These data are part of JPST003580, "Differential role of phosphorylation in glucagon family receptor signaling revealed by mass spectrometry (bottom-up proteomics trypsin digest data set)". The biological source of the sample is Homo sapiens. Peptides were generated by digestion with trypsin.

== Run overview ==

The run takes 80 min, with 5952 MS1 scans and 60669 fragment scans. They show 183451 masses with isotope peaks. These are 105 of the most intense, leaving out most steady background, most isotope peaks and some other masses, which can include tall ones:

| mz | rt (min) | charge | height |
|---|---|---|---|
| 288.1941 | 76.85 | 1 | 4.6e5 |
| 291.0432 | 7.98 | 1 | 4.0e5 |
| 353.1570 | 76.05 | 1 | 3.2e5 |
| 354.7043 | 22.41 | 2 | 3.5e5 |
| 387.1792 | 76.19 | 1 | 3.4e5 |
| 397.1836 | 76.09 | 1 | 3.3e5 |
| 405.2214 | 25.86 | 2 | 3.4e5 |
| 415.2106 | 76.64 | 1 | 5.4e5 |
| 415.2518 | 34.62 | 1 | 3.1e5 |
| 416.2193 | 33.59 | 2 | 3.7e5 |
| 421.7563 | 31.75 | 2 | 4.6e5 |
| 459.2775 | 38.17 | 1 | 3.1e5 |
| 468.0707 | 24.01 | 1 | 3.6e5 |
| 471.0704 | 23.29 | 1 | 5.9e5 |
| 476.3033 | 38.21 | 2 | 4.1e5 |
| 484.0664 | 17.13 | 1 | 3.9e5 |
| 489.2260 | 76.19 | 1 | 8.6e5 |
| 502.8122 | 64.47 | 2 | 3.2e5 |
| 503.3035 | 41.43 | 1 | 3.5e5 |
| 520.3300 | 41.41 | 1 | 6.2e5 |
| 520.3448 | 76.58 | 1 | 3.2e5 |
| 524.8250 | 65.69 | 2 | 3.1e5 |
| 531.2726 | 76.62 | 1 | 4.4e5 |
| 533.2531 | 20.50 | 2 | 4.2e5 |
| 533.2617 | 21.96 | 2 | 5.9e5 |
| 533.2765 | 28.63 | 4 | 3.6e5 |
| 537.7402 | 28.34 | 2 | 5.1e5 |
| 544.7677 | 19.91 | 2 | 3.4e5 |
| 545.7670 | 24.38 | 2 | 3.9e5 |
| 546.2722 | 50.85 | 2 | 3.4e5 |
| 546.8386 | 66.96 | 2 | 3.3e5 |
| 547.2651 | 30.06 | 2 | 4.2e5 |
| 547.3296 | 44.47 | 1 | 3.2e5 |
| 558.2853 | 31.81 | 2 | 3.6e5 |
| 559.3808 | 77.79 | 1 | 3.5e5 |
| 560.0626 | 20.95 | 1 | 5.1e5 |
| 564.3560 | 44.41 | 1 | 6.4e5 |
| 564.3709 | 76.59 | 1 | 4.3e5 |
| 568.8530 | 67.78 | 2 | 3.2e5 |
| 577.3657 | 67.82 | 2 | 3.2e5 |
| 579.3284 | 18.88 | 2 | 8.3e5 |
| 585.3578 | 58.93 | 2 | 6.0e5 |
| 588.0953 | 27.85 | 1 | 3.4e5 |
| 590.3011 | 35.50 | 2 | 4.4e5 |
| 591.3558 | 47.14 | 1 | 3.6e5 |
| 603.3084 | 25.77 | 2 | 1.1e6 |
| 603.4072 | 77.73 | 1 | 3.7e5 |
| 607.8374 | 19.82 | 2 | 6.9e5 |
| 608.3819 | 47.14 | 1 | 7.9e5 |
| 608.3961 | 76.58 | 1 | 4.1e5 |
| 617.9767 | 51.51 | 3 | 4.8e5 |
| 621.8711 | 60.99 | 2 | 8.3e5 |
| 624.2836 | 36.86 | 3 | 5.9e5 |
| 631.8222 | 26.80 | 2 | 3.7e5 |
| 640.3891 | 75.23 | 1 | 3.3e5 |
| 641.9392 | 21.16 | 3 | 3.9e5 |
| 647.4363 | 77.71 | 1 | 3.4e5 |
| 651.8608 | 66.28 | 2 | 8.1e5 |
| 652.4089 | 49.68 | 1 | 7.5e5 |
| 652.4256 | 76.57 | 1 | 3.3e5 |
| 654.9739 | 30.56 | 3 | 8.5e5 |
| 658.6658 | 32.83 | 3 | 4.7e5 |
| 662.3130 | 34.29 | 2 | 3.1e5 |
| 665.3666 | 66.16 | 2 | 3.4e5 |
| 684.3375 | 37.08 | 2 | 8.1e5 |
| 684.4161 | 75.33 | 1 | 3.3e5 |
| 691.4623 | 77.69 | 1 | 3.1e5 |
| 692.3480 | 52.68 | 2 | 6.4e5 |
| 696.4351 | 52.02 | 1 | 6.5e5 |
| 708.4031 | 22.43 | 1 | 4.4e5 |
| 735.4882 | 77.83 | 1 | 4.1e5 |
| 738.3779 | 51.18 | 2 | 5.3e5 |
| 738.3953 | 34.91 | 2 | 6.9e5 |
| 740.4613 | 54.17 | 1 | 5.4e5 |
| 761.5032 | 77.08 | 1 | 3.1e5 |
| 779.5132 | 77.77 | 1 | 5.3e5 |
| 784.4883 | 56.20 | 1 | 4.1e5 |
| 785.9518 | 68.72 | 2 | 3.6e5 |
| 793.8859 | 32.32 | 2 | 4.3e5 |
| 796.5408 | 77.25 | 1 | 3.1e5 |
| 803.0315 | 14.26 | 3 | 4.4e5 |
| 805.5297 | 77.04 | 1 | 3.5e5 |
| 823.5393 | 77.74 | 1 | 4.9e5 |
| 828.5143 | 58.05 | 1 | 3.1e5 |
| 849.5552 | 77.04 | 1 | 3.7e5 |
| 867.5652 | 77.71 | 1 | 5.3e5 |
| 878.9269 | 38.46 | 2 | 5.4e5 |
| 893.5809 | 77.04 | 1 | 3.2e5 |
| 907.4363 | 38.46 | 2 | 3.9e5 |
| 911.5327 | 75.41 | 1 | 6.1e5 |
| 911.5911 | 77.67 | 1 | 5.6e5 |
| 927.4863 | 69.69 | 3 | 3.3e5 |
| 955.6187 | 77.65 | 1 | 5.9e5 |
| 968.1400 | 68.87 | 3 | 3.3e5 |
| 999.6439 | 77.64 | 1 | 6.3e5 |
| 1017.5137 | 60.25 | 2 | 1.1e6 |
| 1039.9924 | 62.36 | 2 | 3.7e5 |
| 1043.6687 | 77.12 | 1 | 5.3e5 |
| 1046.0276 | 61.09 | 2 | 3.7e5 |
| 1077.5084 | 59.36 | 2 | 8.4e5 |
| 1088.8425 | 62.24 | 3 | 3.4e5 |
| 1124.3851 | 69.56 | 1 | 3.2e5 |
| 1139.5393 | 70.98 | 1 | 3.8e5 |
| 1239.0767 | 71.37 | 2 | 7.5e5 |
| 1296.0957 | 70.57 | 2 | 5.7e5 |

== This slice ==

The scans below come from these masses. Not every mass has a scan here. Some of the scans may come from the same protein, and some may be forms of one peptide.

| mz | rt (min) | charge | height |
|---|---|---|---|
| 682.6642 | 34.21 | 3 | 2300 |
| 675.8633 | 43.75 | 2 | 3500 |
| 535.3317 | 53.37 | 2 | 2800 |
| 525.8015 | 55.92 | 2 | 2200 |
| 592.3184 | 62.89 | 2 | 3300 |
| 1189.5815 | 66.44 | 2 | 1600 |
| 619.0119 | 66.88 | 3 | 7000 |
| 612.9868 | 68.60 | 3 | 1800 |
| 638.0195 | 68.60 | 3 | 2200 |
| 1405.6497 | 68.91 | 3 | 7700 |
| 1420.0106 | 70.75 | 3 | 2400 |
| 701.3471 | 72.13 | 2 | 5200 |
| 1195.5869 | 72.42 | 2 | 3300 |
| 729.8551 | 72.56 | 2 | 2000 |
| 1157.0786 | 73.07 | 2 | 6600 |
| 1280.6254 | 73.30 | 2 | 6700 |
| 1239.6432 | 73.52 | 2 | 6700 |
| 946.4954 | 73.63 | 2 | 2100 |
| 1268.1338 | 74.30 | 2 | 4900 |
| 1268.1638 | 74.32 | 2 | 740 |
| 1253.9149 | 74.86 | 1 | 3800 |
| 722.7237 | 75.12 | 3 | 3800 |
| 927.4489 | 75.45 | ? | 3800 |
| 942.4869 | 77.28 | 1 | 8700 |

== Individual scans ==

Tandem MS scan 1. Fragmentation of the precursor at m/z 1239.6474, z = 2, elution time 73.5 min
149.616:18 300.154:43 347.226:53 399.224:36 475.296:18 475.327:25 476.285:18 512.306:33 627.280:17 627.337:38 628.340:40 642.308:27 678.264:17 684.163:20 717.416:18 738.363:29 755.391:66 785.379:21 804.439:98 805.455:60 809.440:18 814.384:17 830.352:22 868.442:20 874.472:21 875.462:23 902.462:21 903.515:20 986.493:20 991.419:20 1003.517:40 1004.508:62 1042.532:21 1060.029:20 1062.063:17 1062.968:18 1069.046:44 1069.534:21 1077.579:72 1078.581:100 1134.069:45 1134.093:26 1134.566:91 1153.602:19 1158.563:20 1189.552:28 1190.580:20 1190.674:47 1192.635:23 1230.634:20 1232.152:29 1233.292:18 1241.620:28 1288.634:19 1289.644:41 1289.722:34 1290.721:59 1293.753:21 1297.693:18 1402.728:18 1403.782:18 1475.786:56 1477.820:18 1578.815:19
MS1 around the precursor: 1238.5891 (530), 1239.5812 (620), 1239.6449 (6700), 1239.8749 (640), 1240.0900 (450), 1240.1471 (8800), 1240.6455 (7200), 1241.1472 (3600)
Candidate: LVEGLDQFTGEVISSVSELQSLK, confident
From: Midasin (MDN1, Q9NU22)
What each peak is:
149.616 18 ?
300.154 43 internal-EGL
347.226 53 y3+
399.224 36 b4+
475.296 18 y4+
475.327 25 ?
476.285 18 ?
512.306 33 b5+
627.280 17 ?
627.337 38 b6+
628.340 40 ?
642.308 27 ?
678.264 17 ?
684.163 20 ?
717.416 18 y6+
738.363 29 b7-NH3+
755.391 66 b7+
785.379 21 ?
804.439 98 y7+
805.455 60 ?
809.440 18 ?
814.384 17 ?
830.352 22 ?
868.442 20 ?
874.472 21 a8+
875.462 23 ?
902.462 21 b8+
903.515 20 y8+
986.493 20 b9-NH3+
991.419 20 ?
1003.517 40 b9+
1004.508 62 ?
1042.532 21 b10-H2O+
1060.029 20 y20-H2O++
1062.063 17 ?
1062.968 18 ?
1069.046 44 y20++
1069.534 21 ?
1077.579 72 y10+
1078.581 100 ?
1134.069 45 ?
1134.093 26 ?
1134.566 91 ?
1153.602 19 ?
1158.563 20 ?
1189.552 28 b11+
1190.580 20 ?
1190.674 47 y11+
1192.635 23 ?
1230.634 20 precursor-H2O++
1232.152 29 ?
1233.292 18 ?
1241.620 28 ?
1288.634 19 b12+
1289.644 41 ?
1289.722 34 y12+
1290.721 59 ?
1293.753 21 ?
1297.693 18 ?
1402.728 18 ?
1403.782 18 ?
1475.786 56 y14+
1477.820 18 ?
1578.815 19 ?

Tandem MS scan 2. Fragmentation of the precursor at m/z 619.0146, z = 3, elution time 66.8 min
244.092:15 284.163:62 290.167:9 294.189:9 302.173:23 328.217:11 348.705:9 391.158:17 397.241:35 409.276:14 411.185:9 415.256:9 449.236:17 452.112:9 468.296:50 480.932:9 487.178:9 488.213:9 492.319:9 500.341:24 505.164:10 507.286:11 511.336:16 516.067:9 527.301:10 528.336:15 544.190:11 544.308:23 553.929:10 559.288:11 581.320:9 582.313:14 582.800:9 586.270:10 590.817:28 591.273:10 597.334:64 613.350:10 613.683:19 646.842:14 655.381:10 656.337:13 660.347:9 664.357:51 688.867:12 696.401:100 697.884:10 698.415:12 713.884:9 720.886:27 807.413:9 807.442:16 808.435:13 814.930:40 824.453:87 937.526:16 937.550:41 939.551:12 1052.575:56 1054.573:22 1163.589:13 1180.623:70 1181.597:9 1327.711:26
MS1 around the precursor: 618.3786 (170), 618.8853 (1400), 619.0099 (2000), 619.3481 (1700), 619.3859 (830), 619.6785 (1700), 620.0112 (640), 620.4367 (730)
Candidate: LLTSLFQDLQVEALHK, confident
From: E3 ubiquitin-protein ligase UBR4 (UBR4, Q5T4S7)
What each peak is:
244.092 15 internal-QD
284.163 62 ?
290.167 9 y5-H2O++
294.189 9 ?
302.173 23 internal-LTS
328.217 11 b3+
348.705 9 y6++
391.158 17 internal-FQD
397.241 35 b4-H2O+
409.276 14 ?
411.185 9 ?
415.256 9 b4+
449.236 17 internal-TSLF
452.112 9 ?
468.296 50 y4+
480.932 9 ?
487.178 9 ?
488.213 9 ?
492.319 9 ?
500.341 24 a5+
505.164 10 ?
507.286 11 ?
511.336 16 ?
516.067 9 ?
527.301 10 ?
528.336 15 b5+
544.190 11 ?
544.308 23 ?
553.929 10 ?
559.288 11 ?
581.320 9 y15+++
582.313 14 y10-NH3++
582.800 9 ?
586.270 10 ?
590.817 28 y10++
591.273 10 ?
597.334 64 y5+
613.350 10 precursor-NH3+++
613.683 19 precursor-NH3+++ 13C
646.842 14 ?
655.381 10 ?
656.337 13 ?
660.347 9 ?
664.357 51 y11++
688.867 12 ?
696.401 100 y6+
697.884 10 ?
698.415 12 ?
713.884 9 ?
720.886 27 y12++
807.413 9 ?
807.442 16 y7-NH3+
808.435 13 ?
814.930 40 y14++
824.453 87 y7+
937.526 16 ?
937.550 41 y8+
939.551 12 ?
1052.575 56 y9+
1054.573 22 ?
1163.589 13 y10-NH3+
1180.623 70 y10+
1181.597 9 ?
1327.711 26 y11+

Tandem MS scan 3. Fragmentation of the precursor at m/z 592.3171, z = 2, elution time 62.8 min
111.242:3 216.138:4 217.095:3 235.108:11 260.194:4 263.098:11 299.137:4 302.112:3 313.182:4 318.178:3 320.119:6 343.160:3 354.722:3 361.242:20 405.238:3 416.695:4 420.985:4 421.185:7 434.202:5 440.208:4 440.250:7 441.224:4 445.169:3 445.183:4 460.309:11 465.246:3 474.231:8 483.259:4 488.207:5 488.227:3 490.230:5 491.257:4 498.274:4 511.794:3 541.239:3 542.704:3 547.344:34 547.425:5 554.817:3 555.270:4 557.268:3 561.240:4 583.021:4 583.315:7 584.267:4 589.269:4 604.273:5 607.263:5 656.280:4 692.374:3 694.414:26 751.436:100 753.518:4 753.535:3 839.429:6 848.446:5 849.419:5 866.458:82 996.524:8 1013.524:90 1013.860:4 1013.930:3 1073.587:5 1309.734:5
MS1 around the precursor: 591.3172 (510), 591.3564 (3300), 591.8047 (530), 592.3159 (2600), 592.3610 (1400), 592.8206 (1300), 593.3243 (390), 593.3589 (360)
Candidate: VAFFGRTSNGK, leaning
From: Mitofusin-2 (MFN2, O95140), if the peptide is right
What each peak is:
111.242 3 ?
216.138 4 ?
217.095 3 ?
235.108 11 ?
260.194 4 ?
263.098 11 ?
299.137 4 ?
302.112 3 ?
313.182 4 ?
318.178 3 b3+
320.119 6 ?
343.160 3 ?
354.722 3 ?
361.242 20 ?
405.238 3 ?
416.695 4 ?
420.985 4 ?
421.185 7 ?
434.202 5 ?
440.208 4 ?
440.250 7 ?
441.224 4 ?
445.169 3 ?
445.183 4 ?
460.309 11 ?
465.246 3 b4+
474.231 8 ?
483.259 4 ?
488.207 5 ?
488.227 3 ?
490.230 5 ?
491.257 4 ?
498.274 4 ?
511.794 3 ?
541.239 3 ?
542.704 3 ?
547.344 34 ?
547.425 5 ?
554.817 3 ?
555.270 4 ?
557.268 3 ?
561.240 4 ?
583.021 4 ?
583.315 7 precursor-H2O++
584.267 4 ?
589.269 4 ?
604.273 5 ?
607.263 5 ?
656.280 4 ?
692.374 3 ?
694.414 26 ?
751.436 100 ?
753.518 4 ?
753.535 3 ?
839.429 6 ?
848.446 5 b8-H2O+
849.419 5 b8-NH3+
866.458 82 b8+
996.524 8 ?
1013.524 90 y9+
1013.860 4 ?
1013.930 3 ?
1073.587 5 ?
1309.734 5 ?

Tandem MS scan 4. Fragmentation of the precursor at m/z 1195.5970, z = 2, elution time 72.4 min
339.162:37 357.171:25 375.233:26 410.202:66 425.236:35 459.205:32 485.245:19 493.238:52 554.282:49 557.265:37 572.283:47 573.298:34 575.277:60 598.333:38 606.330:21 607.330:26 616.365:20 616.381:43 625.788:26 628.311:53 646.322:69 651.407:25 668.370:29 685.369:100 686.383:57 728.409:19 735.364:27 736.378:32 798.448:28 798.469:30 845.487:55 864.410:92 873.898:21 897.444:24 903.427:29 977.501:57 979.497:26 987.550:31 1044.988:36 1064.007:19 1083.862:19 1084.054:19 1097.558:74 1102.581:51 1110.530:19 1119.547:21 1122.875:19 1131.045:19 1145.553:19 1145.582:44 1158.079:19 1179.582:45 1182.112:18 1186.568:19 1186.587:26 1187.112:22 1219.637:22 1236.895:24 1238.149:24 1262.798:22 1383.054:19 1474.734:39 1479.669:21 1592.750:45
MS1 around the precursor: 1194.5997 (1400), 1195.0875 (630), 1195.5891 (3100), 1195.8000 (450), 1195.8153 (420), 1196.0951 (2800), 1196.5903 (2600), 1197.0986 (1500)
Candidate: ESILEILDEEELLEELC(+57.02)VSK, fairly confident
From: Magnesium transporter MRS2 homolog, mitochondrial (MRS2, Q9HD23)
What each peak is:
339.162 37 ?
357.171 25 ?
375.233 26 ?
410.202 66 ?
425.236 35 b4-H2O+
459.205 32 ?
485.245 19 ?
493.238 52 y4+
554.282 49 b5-H2O+
557.265 37 ?
572.283 47 b5+
573.298 34 ?
575.277 60 ?
598.333 38 ?
606.330 21 y5+
607.330 26 ?
616.365 20 ?
616.381 43 ?
625.788 26 ?
628.311 53 ?
646.322 69 ?
651.407 25 ?
668.370 29 ?
685.369 100 b6+
686.383 57 ?
728.409 19 ?
735.364 27 y6+
736.378 32 ?
798.448 28 ?
798.469 30 b7+
845.487 55 ?
864.410 92 y7+
873.898 21 ?
897.444 24 ?
903.427 29 ?
977.501 57 y8+
979.497 26 ?
987.550 31 ?
1044.988 36 ?
1064.007 19 ?
1083.862 19 ?
1084.054 19 ?
1097.558 74 ?
1102.581 51 ?
1110.530 19 ?
1119.547 21 ?
1122.875 19 ?
1131.045 19 ?
1145.553 19 ?
1145.582 44 ?
1158.079 19 ?
1179.582 45 ?
1182.112 18 ?
1186.568 19 ?
1186.587 26 precursor-H2O++
1187.112 22 ?
1219.637 22 y10+
1236.895 24 ?
1238.149 24 ?
1262.798 22 ?
1383.054 19 ?
1474.734 39 ?
1479.669 21 ?
1592.750 45 y13+

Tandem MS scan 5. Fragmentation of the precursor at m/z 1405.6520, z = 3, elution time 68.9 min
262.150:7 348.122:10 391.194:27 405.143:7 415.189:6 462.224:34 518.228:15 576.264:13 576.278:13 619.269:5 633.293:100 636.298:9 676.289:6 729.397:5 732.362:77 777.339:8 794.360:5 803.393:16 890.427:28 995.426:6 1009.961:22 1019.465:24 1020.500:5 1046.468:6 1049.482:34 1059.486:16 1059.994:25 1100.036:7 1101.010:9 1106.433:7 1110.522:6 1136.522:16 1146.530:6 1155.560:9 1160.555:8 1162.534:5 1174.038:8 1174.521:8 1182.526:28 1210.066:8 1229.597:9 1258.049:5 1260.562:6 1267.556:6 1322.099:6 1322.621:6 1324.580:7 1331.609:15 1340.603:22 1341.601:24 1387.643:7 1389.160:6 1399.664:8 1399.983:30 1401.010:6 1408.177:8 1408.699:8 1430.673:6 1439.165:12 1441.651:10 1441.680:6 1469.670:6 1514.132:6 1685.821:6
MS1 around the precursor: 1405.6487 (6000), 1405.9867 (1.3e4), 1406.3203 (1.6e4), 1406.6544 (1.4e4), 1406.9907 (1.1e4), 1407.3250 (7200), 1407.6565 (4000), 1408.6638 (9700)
Candidate: FFPYDEIETEAVLAIDDDIIMLTSDELQFGYEVW(+31.99)R, doubtful or FFPYDEIETEAVLAIDDDIIM(+31.99)LTSDELQFGYEVWR, doubtful
From: Exostosin-2 (EXT2, Q93063), if the peptide is right
What each peak is for the leading candidate:
262.150 7 ?
348.122 10 ?
391.194 27 ?
405.143 7 ?
415.189 6 ?
462.224 34 ?
518.228 15 ?
576.264 13 ?
576.278 13 ?
619.269 5 ?
633.293 100 ?
636.298 9 ?
676.289 6 ?
729.397 5 ?
732.362 77 ?
777.339 8 ?
794.360 5 ?
803.393 16 ?
890.427 28 ?
995.426 6 ?
1009.961 22 y16++
1019.465 24 ?
1020.500 5 ?
1046.468 6 ?
1049.482 34 ?
1059.486 16 ?
1059.994 25 ?
1100.036 7 ?
1101.010 9 ?
1106.433 7 ?
1110.522 6 ?
1136.522 16 ?
1146.530 6 ?
1155.560 9 ?
1160.555 8 ?
1162.534 5 ?
1174.038 8 ?
1174.521 8 ?
1182.526 28 ?
1210.066 8 ?
1229.597 9 y9+
1258.049 5 ?
1260.562 6 ?
1267.556 6 ?
1322.099 6 y22-H2O++
1322.621 6 y22-NH3++
1324.580 7 b11-H2O+
1331.609 15 ?
1340.603 22 y10-H2O+
1341.601 24 y10-NH3+
1387.643 7 y23++
1389.160 6 ?
1399.664 8 precursor-H2O+++
1399.983 30 precursor-NH3+++
1401.010 6 ?
1408.177 8 ?
1408.699 8 ?
1430.673 6 ?
1439.165 12 ?
1441.651 10 b12+
1441.680 6 ?
1469.670 6 ?
1514.132 6 ?
1685.821 6 ?

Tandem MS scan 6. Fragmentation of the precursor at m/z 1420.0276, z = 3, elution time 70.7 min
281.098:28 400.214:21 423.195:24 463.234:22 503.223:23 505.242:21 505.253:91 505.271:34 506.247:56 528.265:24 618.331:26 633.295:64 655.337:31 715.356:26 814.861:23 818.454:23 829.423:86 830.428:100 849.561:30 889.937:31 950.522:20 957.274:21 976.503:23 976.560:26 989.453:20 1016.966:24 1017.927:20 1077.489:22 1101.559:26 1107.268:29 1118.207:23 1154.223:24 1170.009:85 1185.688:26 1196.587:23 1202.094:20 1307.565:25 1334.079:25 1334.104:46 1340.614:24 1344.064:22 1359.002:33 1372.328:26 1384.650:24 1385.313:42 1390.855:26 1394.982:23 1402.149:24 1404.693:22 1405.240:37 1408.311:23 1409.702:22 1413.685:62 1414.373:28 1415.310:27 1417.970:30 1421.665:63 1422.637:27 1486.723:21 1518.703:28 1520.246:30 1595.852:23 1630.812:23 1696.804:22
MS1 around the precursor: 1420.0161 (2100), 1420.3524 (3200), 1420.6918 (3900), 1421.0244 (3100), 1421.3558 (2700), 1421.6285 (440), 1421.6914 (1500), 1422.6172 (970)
Candidate: ANTLGPTLVQNLPSSVQTVC(+57.02)ESWNNINTNEFPNIGSWR, tentative
From: E3 ubiquitin-protein ligase UBR4 (UBR4, Q5T4S7), if the peptide is right
What each peak is:
281.098 28 ?
400.214 21 b4+
423.195 24 ?
463.234 22 ?
503.223 23 ?
505.242 21 ?
505.253 91 y4+
505.271 34 ?
506.247 56 ?
528.265 24 ?
618.331 26 y5+
633.295 64 ?
655.337 31 b7+
715.356 26 y6-NH3+
814.861 23 ?
818.454 23 ?
829.423 86 y7+
830.428 100 ?
849.561 30 ?
889.937 31 ?
950.522 20 ?
957.274 21 ?
976.503 23 y8+
976.560 26 ?
989.453 20 ?
1016.966 24 ?
1017.927 20 ?
1077.489 22 ?
1101.559 26 ?
1107.268 29 ?
1118.207 23 ?
1154.223 24 ?
1170.009 85 ?
1185.688 26 ?
1196.587 23 ?
1202.094 20 ?
1307.565 25 ?
1334.079 25 ?
1334.104 46 ?
1340.614 24 ?
1344.064 22 ?
1359.002 33 ?
1372.328 26 ?
1384.650 24 ?
1385.313 42 ?
1390.855 26 ?
1394.982 23 ?
1402.149 24 ?
1404.693 22 ?
1405.240 37 ?
1408.311 23 ?
1409.702 22 ?
1413.685 62 ?
1414.373 28 precursor-NH3+++
1415.310 27 ?
1417.970 30 ?
1421.665 63 ?
1422.637 27 ?
1486.723 21 ?
1518.703 28 y26++
1520.246 30 ?
1595.852 23 ?
1630.812 23 ?
1696.804 22 ?

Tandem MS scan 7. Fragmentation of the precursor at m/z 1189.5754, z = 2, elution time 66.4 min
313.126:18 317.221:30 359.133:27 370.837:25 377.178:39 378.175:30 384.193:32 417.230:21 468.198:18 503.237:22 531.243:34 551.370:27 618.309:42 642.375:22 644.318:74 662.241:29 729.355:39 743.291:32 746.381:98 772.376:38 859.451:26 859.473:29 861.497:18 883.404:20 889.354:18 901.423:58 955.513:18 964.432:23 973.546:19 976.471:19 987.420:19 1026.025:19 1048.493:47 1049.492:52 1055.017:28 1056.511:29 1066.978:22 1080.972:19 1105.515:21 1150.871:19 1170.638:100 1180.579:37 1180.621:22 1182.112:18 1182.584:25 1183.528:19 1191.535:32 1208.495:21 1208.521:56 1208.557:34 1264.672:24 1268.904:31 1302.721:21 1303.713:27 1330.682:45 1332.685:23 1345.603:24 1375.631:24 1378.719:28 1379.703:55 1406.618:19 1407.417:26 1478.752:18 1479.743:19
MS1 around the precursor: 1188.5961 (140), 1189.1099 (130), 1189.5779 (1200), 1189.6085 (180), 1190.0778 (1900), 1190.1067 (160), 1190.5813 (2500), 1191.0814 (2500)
Candidate: (+57.02)-IGSSELQEFC(+57.02)PTILQQLDSR, leaning
From: Metal cation symporter ZIP14 (SLC39A14, Q15043), if the peptide is right
What each peak is:
313.126 18 ?
317.221 30 ?
359.133 27 ?
370.837 25 ?
377.178 39 y3+
378.175 30 ?
384.193 32 b4-H2O+
417.230 21 ?
468.198 18 ?
503.237 22 ?
531.243 34 b5+
551.370 27 ?
618.309 42 y5+
642.375 22 ?
644.318 74 b6+
662.241 29 ?
729.355 39 y6-NH3+
743.291 32 ?
746.381 98 y6+
772.376 38 b7+
859.451 26 ?
859.473 29 y7+
861.497 18 ?
883.404 20 b8-H2O+
889.354 18 ?
901.423 58 b8+
955.513 18 y8-NH3+
964.432 23 ?
973.546 19 ?
976.471 19 ?
987.420 19 ?
1026.025 19 ?
1048.493 47 b9+
1049.492 52 b9+ 13C
1055.017 28 ?
1056.511 29 ?
1066.978 22 ?
1080.972 19 ?
1105.515 21 ?
1150.871 19 ?
1170.638 100 y10+
1180.579 37 precursor-H2O++
1180.621 22 ?
1182.112 18 ?
1182.584 25 ?
1183.528 19 ?
1191.535 32 ?
1208.495 21 ?
1208.521 56 b10+
1208.557 34 ?
1264.672 24 ?
1268.904 31 ?
1302.721 21 ?
1303.713 27 ?
1330.682 45 y11+
1332.685 23 ?
1345.603 24 ?
1375.631 24 ?
1378.719 28 ?
1379.703 55 ?
1406.618 19 b12+
1407.417 26 ?
1478.752 18 ?
1479.743 19 ?

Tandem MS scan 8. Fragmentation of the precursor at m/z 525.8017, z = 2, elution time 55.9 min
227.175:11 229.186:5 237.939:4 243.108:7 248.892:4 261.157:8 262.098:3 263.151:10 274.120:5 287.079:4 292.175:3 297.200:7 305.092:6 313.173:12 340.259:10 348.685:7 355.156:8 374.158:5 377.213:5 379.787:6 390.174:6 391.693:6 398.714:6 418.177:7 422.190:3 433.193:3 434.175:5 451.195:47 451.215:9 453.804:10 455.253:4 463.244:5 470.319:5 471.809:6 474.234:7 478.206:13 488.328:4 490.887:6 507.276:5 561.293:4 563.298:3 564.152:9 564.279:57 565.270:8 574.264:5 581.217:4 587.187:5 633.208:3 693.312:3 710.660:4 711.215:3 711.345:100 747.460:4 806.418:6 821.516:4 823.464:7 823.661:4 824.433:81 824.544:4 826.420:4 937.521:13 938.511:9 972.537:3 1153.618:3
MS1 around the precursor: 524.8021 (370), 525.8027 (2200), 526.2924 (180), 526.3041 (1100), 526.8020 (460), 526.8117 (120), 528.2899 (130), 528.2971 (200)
Candidate: LLLFIC(+57.02)GSK, confident
From: E3 ubiquitin-protein ligase UBR4 (UBR4, Q5T4S7)
What each peak is:
227.175 11 b2+
229.186 5 ?
237.939 4 ?
243.108 7 ?
248.892 4 ?
261.157 8 internal-LF
262.098 3 ?
263.151 10 ?
274.120 5 internal-IC(+57.02)
287.079 4 internal-C(+57.02)GS-H2O
292.175 3 ?
297.200 7 ?
305.092 6 internal-C(+57.02)GS
313.173 12 ?
340.259 10 b3+
348.685 7 ?
355.156 8 ?
374.158 5 ?
377.213 5 ?
379.787 6 ?
390.174 6 ?
391.693 6 ?
398.714 6 ?
418.177 7 internal-IC(+57.02)GS
422.190 3 ?
433.193 3 ?
434.175 5 y4-NH3+
451.195 47 y4+
451.215 9 ?
453.804 10 ?
455.253 4 ?
463.244 5 ?
470.319 5 ?
471.809 6 ?
474.234 7 ?
478.206 13 ?
488.328 4 ?
490.887 6 ?
507.276 5 ?
561.293 4 ?
563.298 3 ?
564.152 9 ?
564.279 57 y5+
565.270 8 ?
574.264 5 ?
581.217 4 ?
587.187 5 ?
633.208 3 ?
693.312 3 ?
710.660 4 ?
711.215 3 ?
711.345 100 y6+
747.460 4 ?
806.418 6 y7-H2O+
821.516 4 ?
823.464 7 ?
823.661 4 ?
824.433 81 y7+
824.544 4 ?
826.420 4 ?
937.521 13 y8+
938.511 9 ?
972.537 3 ?
1153.618 3 ?

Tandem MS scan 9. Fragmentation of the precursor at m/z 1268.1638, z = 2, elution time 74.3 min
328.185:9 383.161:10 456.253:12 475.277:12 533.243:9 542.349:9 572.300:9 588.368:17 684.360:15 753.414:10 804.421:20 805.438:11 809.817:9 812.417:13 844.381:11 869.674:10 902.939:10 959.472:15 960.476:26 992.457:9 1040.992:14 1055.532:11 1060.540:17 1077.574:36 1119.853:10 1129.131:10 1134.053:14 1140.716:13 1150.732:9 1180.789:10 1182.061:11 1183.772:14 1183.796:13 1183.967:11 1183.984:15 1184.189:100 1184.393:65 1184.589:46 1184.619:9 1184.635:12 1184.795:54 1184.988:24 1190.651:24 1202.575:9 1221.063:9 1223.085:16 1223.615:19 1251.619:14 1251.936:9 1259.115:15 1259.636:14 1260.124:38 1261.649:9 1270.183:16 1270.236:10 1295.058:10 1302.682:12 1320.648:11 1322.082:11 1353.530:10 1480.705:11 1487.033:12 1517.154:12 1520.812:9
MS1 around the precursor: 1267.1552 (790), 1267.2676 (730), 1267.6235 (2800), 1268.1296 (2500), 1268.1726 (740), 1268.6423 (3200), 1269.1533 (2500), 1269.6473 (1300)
Candidate: (+57.02)-LVEGLDQFTGEVISSVSELQSLK, tentative
From: Midasin (MDN1, Q9NU22), if the peptide is right
What each peak is:
328.185 9 ?
383.161 10 ?
456.253 12 b4+
475.277 12 ?
533.243 9 ?
542.349 9 ?
572.300 9 ?
588.368 17 y5+
684.360 15 b6+
753.414 10 ?
804.421 20 ?
805.438 11 ?
809.817 9 ?
812.417 13 b7+
844.381 11 ?
869.674 10 ?
902.939 10 ?
959.472 15 b8+
960.476 26 ?
992.457 9 ?
1040.992 14 ?
1055.532 11 ?
1060.540 17 b9+
1077.574 36 y10+
1119.853 10 ?
1129.131 10 ?
1134.053 14 ?
1140.716 13 ?
1150.732 9 ?
1180.789 10 ?
1182.061 11 ?
1183.772 14 ?
1183.796 13 ?
1183.967 11 ?
1183.984 15 ?
1184.189 100 ?
1184.393 65 ?
1184.589 46 ?
1184.619 9 ?
1184.635 12 ?
1184.795 54 ?
1184.988 24 ?
1190.651 24 y11+
1202.575 9 ?
1221.063 9 ?
1223.085 16 ?
1223.615 19 ?
1251.619 14 ?
1251.936 9 ?
1259.115 15 ?
1259.636 14 precursor-NH3++
1260.124 38 ?
1261.649 9 ?
1270.183 16 ?
1270.236 10 ?
1295.058 10 ?
1302.682 12 ?
1320.648 11 ?
1322.082 11 ?
1353.530 10 ?
1480.705 11 ?
1487.033 12 ?
1517.154 12 ?
1520.812 9 ?

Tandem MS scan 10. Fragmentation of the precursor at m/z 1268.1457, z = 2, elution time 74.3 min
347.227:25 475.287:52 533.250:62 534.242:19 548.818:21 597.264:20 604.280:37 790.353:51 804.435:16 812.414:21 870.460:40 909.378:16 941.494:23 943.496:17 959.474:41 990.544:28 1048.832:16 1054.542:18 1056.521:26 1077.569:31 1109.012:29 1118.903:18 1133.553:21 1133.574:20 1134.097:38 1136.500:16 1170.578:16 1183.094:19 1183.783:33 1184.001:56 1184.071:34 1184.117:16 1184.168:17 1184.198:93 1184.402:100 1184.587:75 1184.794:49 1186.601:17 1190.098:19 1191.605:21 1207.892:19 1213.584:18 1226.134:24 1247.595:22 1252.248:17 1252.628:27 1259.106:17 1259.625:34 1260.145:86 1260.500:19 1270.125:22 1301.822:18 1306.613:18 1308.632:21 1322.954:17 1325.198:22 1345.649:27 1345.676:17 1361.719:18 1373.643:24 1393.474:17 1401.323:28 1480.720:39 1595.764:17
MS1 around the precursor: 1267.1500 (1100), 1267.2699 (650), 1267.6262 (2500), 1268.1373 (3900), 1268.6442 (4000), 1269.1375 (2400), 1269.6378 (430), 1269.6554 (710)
Candidate: (+57.02)-LVEGLDQFTGEVISSVSELQSLK, tentative
From: Midasin (MDN1, Q9NU22), if the peptide is right
What each peak is:
347.227 25 y3+
475.287 52 y4+
533.250 62 ?
534.242 19 ?
548.818 21 ?
597.264 20 ?
604.280 37 ?
790.353 51 ?
804.435 16 y7+
812.414 21 b7+
870.460 40 ?
909.378 16 ?
941.494 23 ?
943.496 17 ?
959.474 41 b8+
990.544 28 y9+
1048.832 16 ?
1054.542 18 ?
1056.521 26 ?
1077.569 31 y10+
1109.012 29 ?
1118.903 18 ?
1133.553 21 ?
1133.574 20 y21++
1134.097 38 ?
1136.500 16 ?
1170.578 16 ?
1183.094 19 y22++
1183.783 33 ?
1184.001 56 ?
1184.071 34 ?
1184.117 16 ?
1184.168 17 ?
1184.198 93 ?
1184.402 100 ?
1184.587 75 ?
1184.794 49 ?
1186.601 17 ?
1190.098 19 ?
1191.605 21 ?
1207.892 19 ?
1213.584 18 ?
1226.134 24 ?
1247.595 22 ?
1252.248 17 ?
1252.628 27 ?
1259.106 17 ?
1259.625 34 precursor-NH3++
1260.145 86 ?
1260.500 19 ?
1270.125 22 ?
1301.822 18 ?
1306.613 18 ?
1308.632 21 ?
1322.954 17 ?
1325.198 22 ?
1345.649 27 ?
1345.676 17 b12+
1361.719 18 ?
1373.643 24 ?
1393.474 17 ?
1401.323 28 ?
1480.720 39 ?
1595.764 17 ?

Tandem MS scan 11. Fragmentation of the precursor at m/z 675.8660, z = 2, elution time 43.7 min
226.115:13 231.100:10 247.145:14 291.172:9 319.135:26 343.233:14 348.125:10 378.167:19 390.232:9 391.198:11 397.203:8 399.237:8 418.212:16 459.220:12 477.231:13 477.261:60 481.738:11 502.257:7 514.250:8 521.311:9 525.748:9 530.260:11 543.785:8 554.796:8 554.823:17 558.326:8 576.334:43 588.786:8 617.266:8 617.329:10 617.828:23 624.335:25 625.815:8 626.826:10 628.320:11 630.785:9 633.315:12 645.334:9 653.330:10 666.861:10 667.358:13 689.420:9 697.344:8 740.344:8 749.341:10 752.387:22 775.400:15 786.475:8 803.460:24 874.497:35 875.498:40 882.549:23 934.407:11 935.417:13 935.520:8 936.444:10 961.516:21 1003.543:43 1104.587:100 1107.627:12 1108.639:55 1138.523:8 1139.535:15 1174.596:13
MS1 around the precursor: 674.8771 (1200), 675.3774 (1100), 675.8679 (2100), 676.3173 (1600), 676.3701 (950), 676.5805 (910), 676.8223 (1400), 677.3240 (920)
Candidate: VFTEANLVSVGSK, confident
From: Midasin (MDN1, Q9NU22)
What each peak is:
226.115 13 ?
231.100 10 ?
247.145 14 b2+
291.172 9 y3+
319.135 26 ?
343.233 14 ?
348.125 10 ?
378.167 19 internal-FTE
390.232 9 y4+
391.198 11 ?
397.203 8 ?
399.237 8 ?
418.212 16 ?
459.220 12 b4-H2O+
477.231 13 b4+
477.261 60 y5+
481.738 11 ?
502.257 7 ?
514.250 8 ?
521.311 9 ?
525.748 9 ?
530.260 11 b5-H2O+
543.785 8 y11-H2O++
554.796 8 ?
554.823 17 ?
558.326 8 y6-H2O+
576.334 43 y6+
588.786 8 ?
617.266 8 ?
617.329 10 y12-H2O++
617.828 23 y12-NH3++
624.335 25 ?
625.815 8 ?
626.826 10 ?
628.320 11 ?
630.785 9 ?
633.315 12 ?
645.334 9 ?
653.330 10 ?
666.861 10 precursor-H2O++
667.358 13 precursor-NH3++
689.420 9 y7+
697.344 8 ?
740.344 8 ?
749.341 10 ?
752.387 22 ?
775.400 15 b7+
786.475 8 ?
803.460 24 y8+
874.497 35 y9+
875.498 40 ?
882.549 23 ?
934.407 11 ?
935.417 13 ?
935.520 8 ?
936.444 10 ?
961.516 21 ?
1003.543 43 y10+
1104.587 100 y11+
1107.627 12 ?
1108.639 55 ?
1138.523 8 ?
1139.535 15 ?
1174.596 13 ?

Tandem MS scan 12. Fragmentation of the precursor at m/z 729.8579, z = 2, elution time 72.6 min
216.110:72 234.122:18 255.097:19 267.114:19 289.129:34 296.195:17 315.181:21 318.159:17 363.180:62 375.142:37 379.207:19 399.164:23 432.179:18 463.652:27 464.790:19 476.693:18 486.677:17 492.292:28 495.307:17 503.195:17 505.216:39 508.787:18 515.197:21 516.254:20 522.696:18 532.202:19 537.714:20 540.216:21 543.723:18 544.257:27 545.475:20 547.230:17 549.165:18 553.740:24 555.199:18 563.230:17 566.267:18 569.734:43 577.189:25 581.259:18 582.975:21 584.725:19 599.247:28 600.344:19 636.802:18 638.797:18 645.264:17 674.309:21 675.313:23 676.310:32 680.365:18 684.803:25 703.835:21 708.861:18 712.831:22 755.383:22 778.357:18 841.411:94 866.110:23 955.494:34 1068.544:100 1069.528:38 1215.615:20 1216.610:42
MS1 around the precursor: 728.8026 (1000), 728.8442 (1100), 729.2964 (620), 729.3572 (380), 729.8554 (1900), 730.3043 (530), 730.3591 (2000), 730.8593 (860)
Candidate: (+57.02)-WFNISFDIFGR, fairly confident
From: Methionine--tRNA ligase, cytoplasmic (MARS1, P56192)
What each peak is:
216.110 72 a1+
234.122 18 ?
255.097 19 ?
267.114 19 ?
289.129 34 ?
296.195 17 ?
315.181 21 ?
318.159 17 ?
363.180 62 a2+
375.142 37 ?
379.207 19 y3+
399.164 23 ?
432.179 18 ?
463.652 27 ?
464.790 19 ?
476.693 18 ?
486.677 17 ?
492.292 28 y4+
495.307 17 ?
503.195 17 ?
505.216 39 b3+
508.787 18 ?
515.197 21 ?
516.254 20 ?
522.696 18 ?
532.202 19 ?
537.714 20 ?
540.216 21 ?
543.723 18 ?
544.257 27 ?
545.475 20 ?
547.230 17 ?
549.165 18 ?
553.740 24 ?
555.199 18 ?
563.230 17 ?
566.267 18 ?
569.734 43 ?
577.189 25 ?
581.259 18 ?
582.975 21 ?
584.725 19 ?
599.247 28 ?
600.344 19 ?
636.802 18 ?
638.797 18 ?
645.264 17 ?
674.309 21 ?
675.313 23 ?
676.310 32 ?
680.365 18 ?
684.803 25 ?
703.835 21 ?
708.861 18 ?
712.831 22 ?
755.383 22 ?
778.357 18 ?
841.411 94 y7+
866.110 23 ?
955.494 34 ?
1068.544 100 y9+
1069.528 38 ?
1215.615 20 y10+
1216.610 42 ?

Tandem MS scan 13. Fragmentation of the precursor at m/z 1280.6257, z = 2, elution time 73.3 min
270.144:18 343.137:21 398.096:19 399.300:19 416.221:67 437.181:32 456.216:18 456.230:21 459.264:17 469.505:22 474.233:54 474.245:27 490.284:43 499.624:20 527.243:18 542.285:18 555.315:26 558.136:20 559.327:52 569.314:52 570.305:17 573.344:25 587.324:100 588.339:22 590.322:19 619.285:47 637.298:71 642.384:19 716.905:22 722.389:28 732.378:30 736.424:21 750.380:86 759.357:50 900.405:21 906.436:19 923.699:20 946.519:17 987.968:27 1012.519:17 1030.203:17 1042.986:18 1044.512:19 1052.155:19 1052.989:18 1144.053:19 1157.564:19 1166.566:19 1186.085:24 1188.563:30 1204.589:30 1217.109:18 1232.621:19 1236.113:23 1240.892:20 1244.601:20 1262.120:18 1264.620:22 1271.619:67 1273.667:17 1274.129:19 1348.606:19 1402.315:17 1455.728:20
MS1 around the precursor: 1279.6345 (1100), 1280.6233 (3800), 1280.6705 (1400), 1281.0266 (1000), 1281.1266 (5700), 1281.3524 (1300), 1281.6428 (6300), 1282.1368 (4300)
Candidate: LC(+57.02)SIIYPEENEVTEFFVTLEK, fairly confident
From: E3 ubiquitin-protein ligase UBR4 (UBR4, Q5T4S7)
What each peak is:
270.144 18 ?
343.137 21 b3-H2O+
398.096 19 ?
399.300 19 ?
416.221 67 ?
437.181 32 ?
456.216 18 ?
456.230 21 b4-H2O+
459.264 17 ?
469.505 22 ?
474.233 54 b4+
474.245 27 ?
490.284 43 y4+
499.624 20 ?
527.243 18 ?
542.285 18 ?
555.315 26 ?
558.136 20 ?
559.327 52 a5+
569.314 52 b5-H2O+
570.305 17 ?
573.344 25 ?
587.324 100 b5+
588.339 22 ?
590.322 19 ?
619.285 47 ?
637.298 71 ?
642.384 19 ?
716.905 22 ?
722.389 28 a6+
732.378 30 b6-H2O+
736.424 21 y6+
750.380 86 b6+
759.357 50 ?
900.405 21 ?
906.436 19 ?
923.699 20 ?
946.519 17 ?
987.968 27 ?
1012.519 17 y8+
1030.203 17 ?
1042.986 18 ?
1044.512 19 ?
1052.155 19 ?
1052.989 18 ?
1144.053 19 y19++
1157.564 19 ?
1166.566 19 ?
1186.085 24 ?
1188.563 30 ?
1204.589 30 ?
1217.109 18 ?
1232.621 19 ?
1236.113 23 ?
1240.892 20 ?
1244.601 20 ?
1262.120 18 ?
1264.620 22 ?
1271.619 67 precursor-H2O++
1273.667 17 ?
1274.129 19 ?
1348.606 19 b11+
1402.315 17 ?
1455.728 20 y12+

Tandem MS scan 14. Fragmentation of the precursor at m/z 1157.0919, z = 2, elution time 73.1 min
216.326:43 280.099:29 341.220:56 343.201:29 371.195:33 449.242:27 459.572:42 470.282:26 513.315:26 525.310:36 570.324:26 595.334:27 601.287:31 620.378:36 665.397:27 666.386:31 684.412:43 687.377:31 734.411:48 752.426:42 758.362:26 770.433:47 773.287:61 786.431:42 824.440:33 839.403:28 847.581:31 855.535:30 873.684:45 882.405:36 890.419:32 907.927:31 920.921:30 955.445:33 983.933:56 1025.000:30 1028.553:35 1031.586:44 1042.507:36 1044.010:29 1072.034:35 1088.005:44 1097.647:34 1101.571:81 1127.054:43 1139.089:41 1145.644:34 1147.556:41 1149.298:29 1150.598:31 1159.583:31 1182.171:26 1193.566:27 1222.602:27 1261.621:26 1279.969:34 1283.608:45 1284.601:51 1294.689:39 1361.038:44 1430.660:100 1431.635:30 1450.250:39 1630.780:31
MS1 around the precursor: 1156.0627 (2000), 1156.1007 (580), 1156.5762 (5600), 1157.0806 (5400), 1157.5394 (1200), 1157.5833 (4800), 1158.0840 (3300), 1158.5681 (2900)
Candidate: NLLQTLSIFDSEEDITTFVK, fairly confident
From: TBC1 domain family member 9B (TBC1D9B, Q66K14)
What each peak is:
216.326 43 ?
280.099 29 ?
341.220 56 b3+
343.201 29 ?
371.195 33 ?
449.242 27 ?
459.572 42 ?
470.282 26 ?
513.315 26 ?
525.310 36 ?
570.324 26 b5+
595.334 27 y5+
601.287 31 ?
620.378 36 ?
665.397 27 b6-H2O+
666.386 31 b6-NH3+
684.412 43 ?
687.377 31 ?
734.411 48 ?
752.426 42 b7-H2O+
758.362 26 ?
770.433 47 b7+
773.287 61 ?
786.431 42 ?
824.440 33 ?
839.403 28 ?
847.581 31 ?
855.535 30 ?
873.684 45 ?
882.405 36 ?
890.419 32 ?
907.927 31 ?
920.921 30 ?
955.445 33 ?
983.933 56 ?
1025.000 30 ?
1028.553 35 ?
1031.586 44 ?
1042.507 36 ?
1044.010 29 ?
1072.034 35 ?
1088.005 44 ?
1097.647 34 ?
1101.571 81 ?
1127.054 43 ?
1139.089 41 ?
1145.644 34 ?
1147.556 41 ?
1149.298 29 ?
1150.598 31 ?
1159.583 31 ?
1182.171 26 ?
1193.566 27 ?
1222.602 27 ?
1261.621 26 ?
1279.969 34 ?
1283.608 45 y11+
1284.601 51 y11+ 13C
1294.689 39 ?
1361.038 44 ?
1430.660 100 y12+
1431.635 30 ?
1450.250 39 ?
1630.780 31 y14+

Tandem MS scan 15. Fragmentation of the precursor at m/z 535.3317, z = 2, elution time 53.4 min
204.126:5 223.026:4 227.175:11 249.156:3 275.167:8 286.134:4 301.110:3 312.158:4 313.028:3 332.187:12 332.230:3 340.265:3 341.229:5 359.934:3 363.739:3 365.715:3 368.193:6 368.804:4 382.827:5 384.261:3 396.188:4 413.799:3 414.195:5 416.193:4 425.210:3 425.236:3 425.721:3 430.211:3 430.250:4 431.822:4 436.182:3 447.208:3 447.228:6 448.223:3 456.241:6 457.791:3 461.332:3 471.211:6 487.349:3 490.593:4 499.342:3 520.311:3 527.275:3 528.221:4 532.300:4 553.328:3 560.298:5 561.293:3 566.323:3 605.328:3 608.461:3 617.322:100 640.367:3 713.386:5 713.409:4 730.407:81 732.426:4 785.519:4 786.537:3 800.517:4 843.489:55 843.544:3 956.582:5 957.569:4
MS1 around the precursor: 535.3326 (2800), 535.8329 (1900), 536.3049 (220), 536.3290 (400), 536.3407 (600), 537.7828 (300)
Candidate: ILILGLDGAGK, confident
From: ADP-ribosylation factor-like protein 1 (ARL1, P40616)
What each peak is:
204.126 5 ?
223.026 4 ?
227.175 11 b2+
249.156 3 ?
275.167 8 y3+
286.134 4 ?
301.110 3 ?
312.158 4 ?
313.028 3 ?
332.187 12 y4+
332.230 3 ?
340.265 3 b3+
341.229 5 ?
359.934 3 ?
363.739 3 ?
365.715 3 y8++
368.193 6 ?
368.804 4 ?
382.827 5 ?
384.261 3 ?
396.188 4 ?
413.799 3 ?
414.195 5 ?
416.193 4 ?
425.210 3 ?
425.236 3 ?
425.721 3 ?
430.211 3 ?
430.250 4 ?
431.822 4 ?
436.182 3 ?
447.208 3 ?
447.228 6 y5+
448.223 3 ?
456.241 6 ?
457.791 3 ?
461.332 3 ?
471.211 6 ?
487.349 3 ?
490.593 4 ?
499.342 3 ?
520.311 3 ?
527.275 3 ?
528.221 4 ?
532.300 4 ?
553.328 3 ?
560.298 5 y6+
561.293 3 ?
566.323 3 ?
605.328 3 ?
608.461 3 ?
617.322 100 y7+
640.367 3 ?
713.386 5 y8-NH3+
713.409 4 ?
730.407 81 y8+
732.426 4 ?
785.519 4 ?
786.537 3 ?
800.517 4 ?
843.489 55 y9+
843.544 3 ?
956.582 5 y10+
957.569 4 ?

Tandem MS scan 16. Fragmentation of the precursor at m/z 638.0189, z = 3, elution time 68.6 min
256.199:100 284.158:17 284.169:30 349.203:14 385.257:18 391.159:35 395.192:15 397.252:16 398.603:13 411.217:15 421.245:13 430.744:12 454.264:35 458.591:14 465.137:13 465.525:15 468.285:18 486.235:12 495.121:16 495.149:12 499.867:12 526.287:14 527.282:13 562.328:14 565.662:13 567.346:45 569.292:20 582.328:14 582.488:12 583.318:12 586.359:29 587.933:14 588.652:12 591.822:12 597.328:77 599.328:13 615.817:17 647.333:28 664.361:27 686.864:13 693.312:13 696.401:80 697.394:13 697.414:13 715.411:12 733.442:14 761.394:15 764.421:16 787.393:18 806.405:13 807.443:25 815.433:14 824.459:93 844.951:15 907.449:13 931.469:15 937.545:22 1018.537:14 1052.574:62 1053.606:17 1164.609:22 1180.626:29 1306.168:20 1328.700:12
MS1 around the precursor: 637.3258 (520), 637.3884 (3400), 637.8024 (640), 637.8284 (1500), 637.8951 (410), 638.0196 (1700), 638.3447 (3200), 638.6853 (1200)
Candidate: no confident match

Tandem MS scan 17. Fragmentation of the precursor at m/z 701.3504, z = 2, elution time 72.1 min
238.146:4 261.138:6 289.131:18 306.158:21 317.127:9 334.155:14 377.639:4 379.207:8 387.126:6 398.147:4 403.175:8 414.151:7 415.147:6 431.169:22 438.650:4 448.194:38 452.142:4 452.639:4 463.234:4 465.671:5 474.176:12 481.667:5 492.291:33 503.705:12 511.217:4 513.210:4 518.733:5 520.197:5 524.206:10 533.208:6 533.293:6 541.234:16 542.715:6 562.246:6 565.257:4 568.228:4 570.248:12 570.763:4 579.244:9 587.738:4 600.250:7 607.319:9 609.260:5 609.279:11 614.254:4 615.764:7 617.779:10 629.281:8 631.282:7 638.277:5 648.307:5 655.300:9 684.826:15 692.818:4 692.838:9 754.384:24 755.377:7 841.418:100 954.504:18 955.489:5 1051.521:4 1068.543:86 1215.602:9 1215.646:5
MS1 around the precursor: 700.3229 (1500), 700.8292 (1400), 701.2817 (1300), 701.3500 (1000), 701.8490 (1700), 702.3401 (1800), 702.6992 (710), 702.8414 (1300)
Against scan 12, this peptide measures about 57.01 Da lighter. Recurring here: that scan's y3+, y4+, y7+, y9+ and y10+. Moved by the same mass: that scan's b3+ to 448.194.
Candidate: WFNISFDIFGR, confident
From: Methionine--tRNA ligase, cytoplasmic (MARS1, P56192)
What each peak is:
238.146 4 ?
261.138 6 ?
289.131 18 ?
306.158 21 a2+
317.127 9 ?
334.155 14 b2+
377.639 4 ?
379.207 8 y3+
387.126 6 ?
398.147 4 ?
403.175 8 ?
414.151 7 ?
415.147 6 ?
431.169 22 b3-NH3+
438.650 4 ?
448.194 38 b3+
452.142 4 ?
452.639 4 ?
463.234 4 ?
465.671 5 ?
474.176 12 ?
481.667 5 ?
492.291 33 y4+
503.705 12 ?
511.217 4 ?
513.210 4 ?
518.733 5 ?
520.197 5 ?
524.206 10 ?
533.208 6 ?
533.293 6 ?
541.234 16 ?
542.715 6 ?
562.246 6 ?
565.257 4 ?
568.228 4 ?
570.248 12 ?
570.763 4 ?
579.244 9 ?
587.738 4 ?
600.250 7 ?
607.319 9 y5+
609.260 5 ?
609.279 11 ?
614.254 4 ?
615.764 7 ?
617.779 10 ?
629.281 8 ?
631.282 7 b5-NH3+
638.277 5 ?
648.307 5 b5+
655.300 9 ?
684.826 15 ?
692.818 4 ?
692.838 9 precursor-NH3++
754.384 24 y6+
755.377 7 ?
841.418 100 y7+
954.504 18 y8+
955.489 5 ?
1051.521 4 y9-NH3+
1068.543 86 y9+
1215.602 9 y10+
1215.646 5 ?

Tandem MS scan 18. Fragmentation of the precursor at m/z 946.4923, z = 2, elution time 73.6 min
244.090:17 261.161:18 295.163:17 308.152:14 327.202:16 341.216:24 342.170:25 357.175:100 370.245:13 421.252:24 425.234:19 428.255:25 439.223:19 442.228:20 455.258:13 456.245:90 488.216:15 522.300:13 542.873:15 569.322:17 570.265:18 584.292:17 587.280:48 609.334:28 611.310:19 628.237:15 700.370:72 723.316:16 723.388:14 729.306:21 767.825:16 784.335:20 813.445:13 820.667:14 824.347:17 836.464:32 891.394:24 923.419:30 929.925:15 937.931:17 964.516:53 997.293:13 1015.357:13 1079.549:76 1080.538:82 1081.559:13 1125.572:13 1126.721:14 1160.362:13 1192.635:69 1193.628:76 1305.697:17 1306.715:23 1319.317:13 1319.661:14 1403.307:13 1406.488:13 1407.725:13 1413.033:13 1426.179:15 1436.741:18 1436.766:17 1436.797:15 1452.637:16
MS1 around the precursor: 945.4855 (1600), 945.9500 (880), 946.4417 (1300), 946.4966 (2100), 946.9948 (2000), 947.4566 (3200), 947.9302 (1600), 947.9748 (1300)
Candidate: DQLVMLLDQINSTFVR, confident
From: E3 ubiquitin-protein ligase UBR4 (UBR4, Q5T4S7)
What each peak is:
244.090 17 b2+
261.161 18 ?
295.163 17 ?
308.152 14 ?
327.202 16 ?
341.216 24 internal-QLV
342.170 25 ?
357.175 100 b3+
370.245 13 ?
421.252 24 y3+
425.234 19 ?
428.255 25 ?
439.223 19 b4-NH3+
442.228 20 ?
455.258 13 ?
456.245 90 b4+
488.216 15 ?
522.300 13 y4+
542.873 15 ?
569.322 17 ?
570.265 18 b5-NH3+
584.292 17 ?
587.280 48 b5+
609.334 28 y5+
611.310 19 ?
628.237 15 ?
700.370 72 b6+
723.316 16 ?
723.388 14 y6+
729.306 21 ?
767.825 16 ?
784.335 20 ?
813.445 13 b7+
820.667 14 ?
824.347 17 ?
836.464 32 y7+
891.394 24 ?
923.419 30 ?
929.925 15 ?
937.931 17 ?
964.516 53 y8+
997.293 13 ?
1015.357 13 ?
1079.549 76 y9+
1080.538 82 ?
1081.559 13 ?
1125.572 13 ?
1126.721 14 ?
1160.362 13 ?
1192.635 69 y10+
1193.628 76 ?
1305.697 17 y11+
1306.715 23 ?
1319.317 13 ?
1319.661 14 ?
1403.307 13 ?
1406.488 13 ?
1407.725 13 ?
1413.033 13 ?
1426.179 15 ?
1436.741 18 ?
1436.766 17 y12+
1436.797 15 ?
1452.637 16 ?

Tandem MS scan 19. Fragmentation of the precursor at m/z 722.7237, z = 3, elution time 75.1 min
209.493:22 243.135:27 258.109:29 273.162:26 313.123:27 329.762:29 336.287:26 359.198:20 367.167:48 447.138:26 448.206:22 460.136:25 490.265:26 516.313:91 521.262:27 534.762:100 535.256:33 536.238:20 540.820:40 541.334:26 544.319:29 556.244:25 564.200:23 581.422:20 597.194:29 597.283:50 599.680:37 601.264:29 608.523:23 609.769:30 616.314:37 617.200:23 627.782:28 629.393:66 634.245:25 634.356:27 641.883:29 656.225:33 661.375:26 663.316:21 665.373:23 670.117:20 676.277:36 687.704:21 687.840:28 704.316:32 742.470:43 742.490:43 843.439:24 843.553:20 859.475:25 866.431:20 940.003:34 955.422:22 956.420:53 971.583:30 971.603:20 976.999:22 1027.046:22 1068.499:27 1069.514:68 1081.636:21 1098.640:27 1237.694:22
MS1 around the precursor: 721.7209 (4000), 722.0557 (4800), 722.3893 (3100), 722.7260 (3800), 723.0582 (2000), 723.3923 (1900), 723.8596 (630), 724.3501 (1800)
Candidate: unassigned

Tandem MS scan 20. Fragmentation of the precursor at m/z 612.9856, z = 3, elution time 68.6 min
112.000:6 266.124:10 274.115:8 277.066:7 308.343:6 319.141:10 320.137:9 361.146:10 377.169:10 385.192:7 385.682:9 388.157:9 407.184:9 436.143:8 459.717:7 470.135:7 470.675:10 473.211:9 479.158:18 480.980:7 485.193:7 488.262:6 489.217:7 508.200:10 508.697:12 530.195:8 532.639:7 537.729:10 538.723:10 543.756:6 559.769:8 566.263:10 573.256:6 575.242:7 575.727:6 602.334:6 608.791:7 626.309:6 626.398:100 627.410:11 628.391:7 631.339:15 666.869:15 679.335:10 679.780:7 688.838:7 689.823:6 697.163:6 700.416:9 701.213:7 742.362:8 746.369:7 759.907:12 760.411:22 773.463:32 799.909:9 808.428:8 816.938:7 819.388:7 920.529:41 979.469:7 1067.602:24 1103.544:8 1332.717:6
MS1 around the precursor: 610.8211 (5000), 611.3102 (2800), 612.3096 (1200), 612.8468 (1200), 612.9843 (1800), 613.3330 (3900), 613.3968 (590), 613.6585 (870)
Candidate: (+57.02)-FNSVAGHFFFPLLQR, leaning
From: Telomere length regulation protein TEL2 homolog (TELO2, Q9Y4R8), if the peptide is right
What each peak is:
112.000 6 ?
266.124 10 internal-AGH
274.115 8 ?
277.066 7 ?
308.343 6 ?
319.141 10 b2+
320.137 9 ?
361.146 10 ?
377.169 10 b7-NH3++
385.192 7 ?
385.682 9 b7++
388.157 9 b3-H2O+
407.184 9 ?
436.143 8 ?
459.717 7 ?
470.135 7 ?
470.675 10 ?
473.211 9 ?
479.158 18 ?
480.980 7 ?
485.193 7 ?
488.262 6 ?
489.217 7 ?
508.200 10 ?
508.697 12 ?
530.195 8 ?
532.639 7 ?
537.729 10 ?
538.723 10 ?
543.756 6 ?
559.769 8 ?
566.263 10 ?
573.256 6 ?
575.242 7 ?
575.727 6 ?
602.334 6 ?
608.791 7 ?
626.309 6 ?
626.398 100 y5+
627.410 11 ?
628.391 7 ?
631.339 15 y10++
666.869 15 y11++
679.335 10 ?
679.780 7 ?
688.838 7 ?
689.823 6 ?
697.163 6 ?
700.416 9 ?
701.213 7 ?
742.362 8 ?
746.369 7 ?
759.907 12 y13++
760.411 22 ?
773.463 32 y6+
799.909 9 ?
808.428 8 y14-NH3++
816.938 7 y14++
819.388 7 ?
920.529 41 y7+
979.469 7 ?
1067.602 24 y8+
1103.544 8 ?
1332.717 6 y11+

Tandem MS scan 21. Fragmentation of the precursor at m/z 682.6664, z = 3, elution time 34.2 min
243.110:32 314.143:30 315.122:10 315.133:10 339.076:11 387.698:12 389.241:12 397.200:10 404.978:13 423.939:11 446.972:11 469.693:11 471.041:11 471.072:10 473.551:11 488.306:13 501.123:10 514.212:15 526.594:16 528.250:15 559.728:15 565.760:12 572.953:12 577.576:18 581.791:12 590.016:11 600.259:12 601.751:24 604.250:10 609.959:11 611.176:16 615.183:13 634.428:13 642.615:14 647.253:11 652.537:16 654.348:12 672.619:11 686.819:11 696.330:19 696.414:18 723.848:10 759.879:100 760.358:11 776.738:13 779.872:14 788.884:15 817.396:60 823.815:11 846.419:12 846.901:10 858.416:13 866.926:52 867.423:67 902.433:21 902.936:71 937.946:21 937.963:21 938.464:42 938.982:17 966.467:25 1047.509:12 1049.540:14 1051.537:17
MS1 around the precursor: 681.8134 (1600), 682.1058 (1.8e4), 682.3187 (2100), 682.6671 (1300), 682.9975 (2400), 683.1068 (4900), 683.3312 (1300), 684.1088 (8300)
Candidate: (+57.02)-GGAAVDPDSGLEHSAHVLEK, leaning
From: Poly [ADP-ribose] polymerase 1 (PARP1, P09874), if the peptide is right
What each peak is:
243.110 32 b3+
314.143 30 b4+
315.122 10 ?
315.133 10 ?
339.076 11 ?
387.698 12 ?
389.241 12 y3+
397.200 10 ?
404.978 13 ?
423.939 11 ?
446.972 11 ?
469.693 11 ?
471.041 11 ?
471.072 10 ?
473.551 11 ?
488.306 13 y4+
501.123 10 ?
514.212 15 ?
526.594 16 ?
528.250 15 b6+
559.728 15 ?
565.760 12 ?
572.953 12 ?
577.576 18 ?
581.791 12 ?
590.016 11 ?
600.259 12 ?
601.751 24 ?
604.250 10 ?
609.959 11 ?
611.176 16 ?
615.183 13 ?
634.428 13 ?
642.615 14 ?
647.253 11 ?
652.537 16 ?
654.348 12 ?
672.619 11 ?
686.819 11 ?
696.330 19 ?
696.414 18 y6+
723.848 10 ?
759.879 100 y14++
760.358 11 ?
776.738 13 ?
779.872 14 ?
788.884 15 ?
817.396 60 y15++
823.815 11 ?
846.419 12 ?
846.901 10 ?
858.416 13 y16-NH3++
866.926 52 y16++
867.423 67 y16++ 13C
902.433 21 y17++
902.936 71 ?
937.946 21 ?
937.963 21 y18++
938.464 42 y18++ 13C
938.982 17 ?
966.467 25 y19++
1047.509 12 ?
1049.540 14 y9+
1051.537 17 ?

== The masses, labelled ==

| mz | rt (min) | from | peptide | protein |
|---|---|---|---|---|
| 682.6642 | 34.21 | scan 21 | (+57.02)-GGAAVDPDSGLEHSAHVLEK (uncertain) | PARP1, if the peptide is right |
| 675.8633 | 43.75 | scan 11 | VFTEANLVSVGSK | MDN1 |
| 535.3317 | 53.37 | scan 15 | ILILGLDGAGK | ARL1 |
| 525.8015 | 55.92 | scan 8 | LLLFIC(+57.02)GSK | UBR4 |
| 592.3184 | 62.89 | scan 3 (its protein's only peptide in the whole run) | VAFFGRTSNGK (uncertain) | MFN2, if the peptide is right (rests on one peptide) |
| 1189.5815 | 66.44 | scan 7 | (+57.02)-IGSSELQEFC(+57.02)PTILQQLDSR (uncertain) | SLC39A14, if the peptide is right |
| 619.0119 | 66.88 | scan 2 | LLTSLFQDLQVEALHK | UBR4 |
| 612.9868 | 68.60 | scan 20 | (+57.02)-FNSVAGHFFFPLLQR (uncertain) | TELO2, if the peptide is right |
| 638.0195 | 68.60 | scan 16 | not assigned | - |
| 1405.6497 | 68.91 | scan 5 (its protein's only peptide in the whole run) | FFPYDEIETEAVLAIDDDIIMLTSDELQFGYEVW(+31.99)R (only a guess) | EXT2, if the peptide is right (rests on one peptide) |
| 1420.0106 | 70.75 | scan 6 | ANTLGPTLVQNLPSSVQTVC(+57.02)ESWNNINTNEFPNIGSWR (uncertain) | UBR4, if the peptide is right |
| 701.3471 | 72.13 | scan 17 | WFNISFDIFGR | MARS1 |
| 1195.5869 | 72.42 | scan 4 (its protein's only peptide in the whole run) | ESILEILDEEELLEELC(+57.02)VSK | MRS2 (rests on one peptide) |
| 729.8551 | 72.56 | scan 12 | (+57.02)-WFNISFDIFGR | MARS1 |
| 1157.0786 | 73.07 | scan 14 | NLLQTLSIFDSEEDITTFVK | TBC1D9B |
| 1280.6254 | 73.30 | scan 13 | LC(+57.02)SIIYPEENEVTEFFVTLEK | UBR4 |
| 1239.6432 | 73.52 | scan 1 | LVEGLDQFTGEVISSVSELQSLK | MDN1 |
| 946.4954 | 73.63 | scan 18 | DQLVMLLDQINSTFVR | UBR4 |
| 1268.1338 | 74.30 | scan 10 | (+57.02)-LVEGLDQFTGEVISSVSELQSLK (only a guess) | MDN1, if the peptide is right |
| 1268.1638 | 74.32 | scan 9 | (+57.02)-LVEGLDQFTGEVISSVSELQSLK (only a guess) | MDN1, if the peptide is right |
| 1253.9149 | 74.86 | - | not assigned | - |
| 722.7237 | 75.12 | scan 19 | not assigned | - |
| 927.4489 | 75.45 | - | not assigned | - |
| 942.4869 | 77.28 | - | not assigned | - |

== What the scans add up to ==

- Scans 1 and 11: 2 peptides of Midasin (MDN1, Q9NU22). These scans cover residues 2644-2656 and 4080-4102 of its 5596 residues. Scans 9 and 10 may belong here too.
- Scans 2, 8, 13 and 18: 4 peptides of E3 ubiquitin-protein ligase UBR4 (UBR4, Q5T4S7). These scans cover residues 483-498, 3213-3221, 4335-4355 and 4592-4607 of its 5183 residues. Scan 6 may belong here too.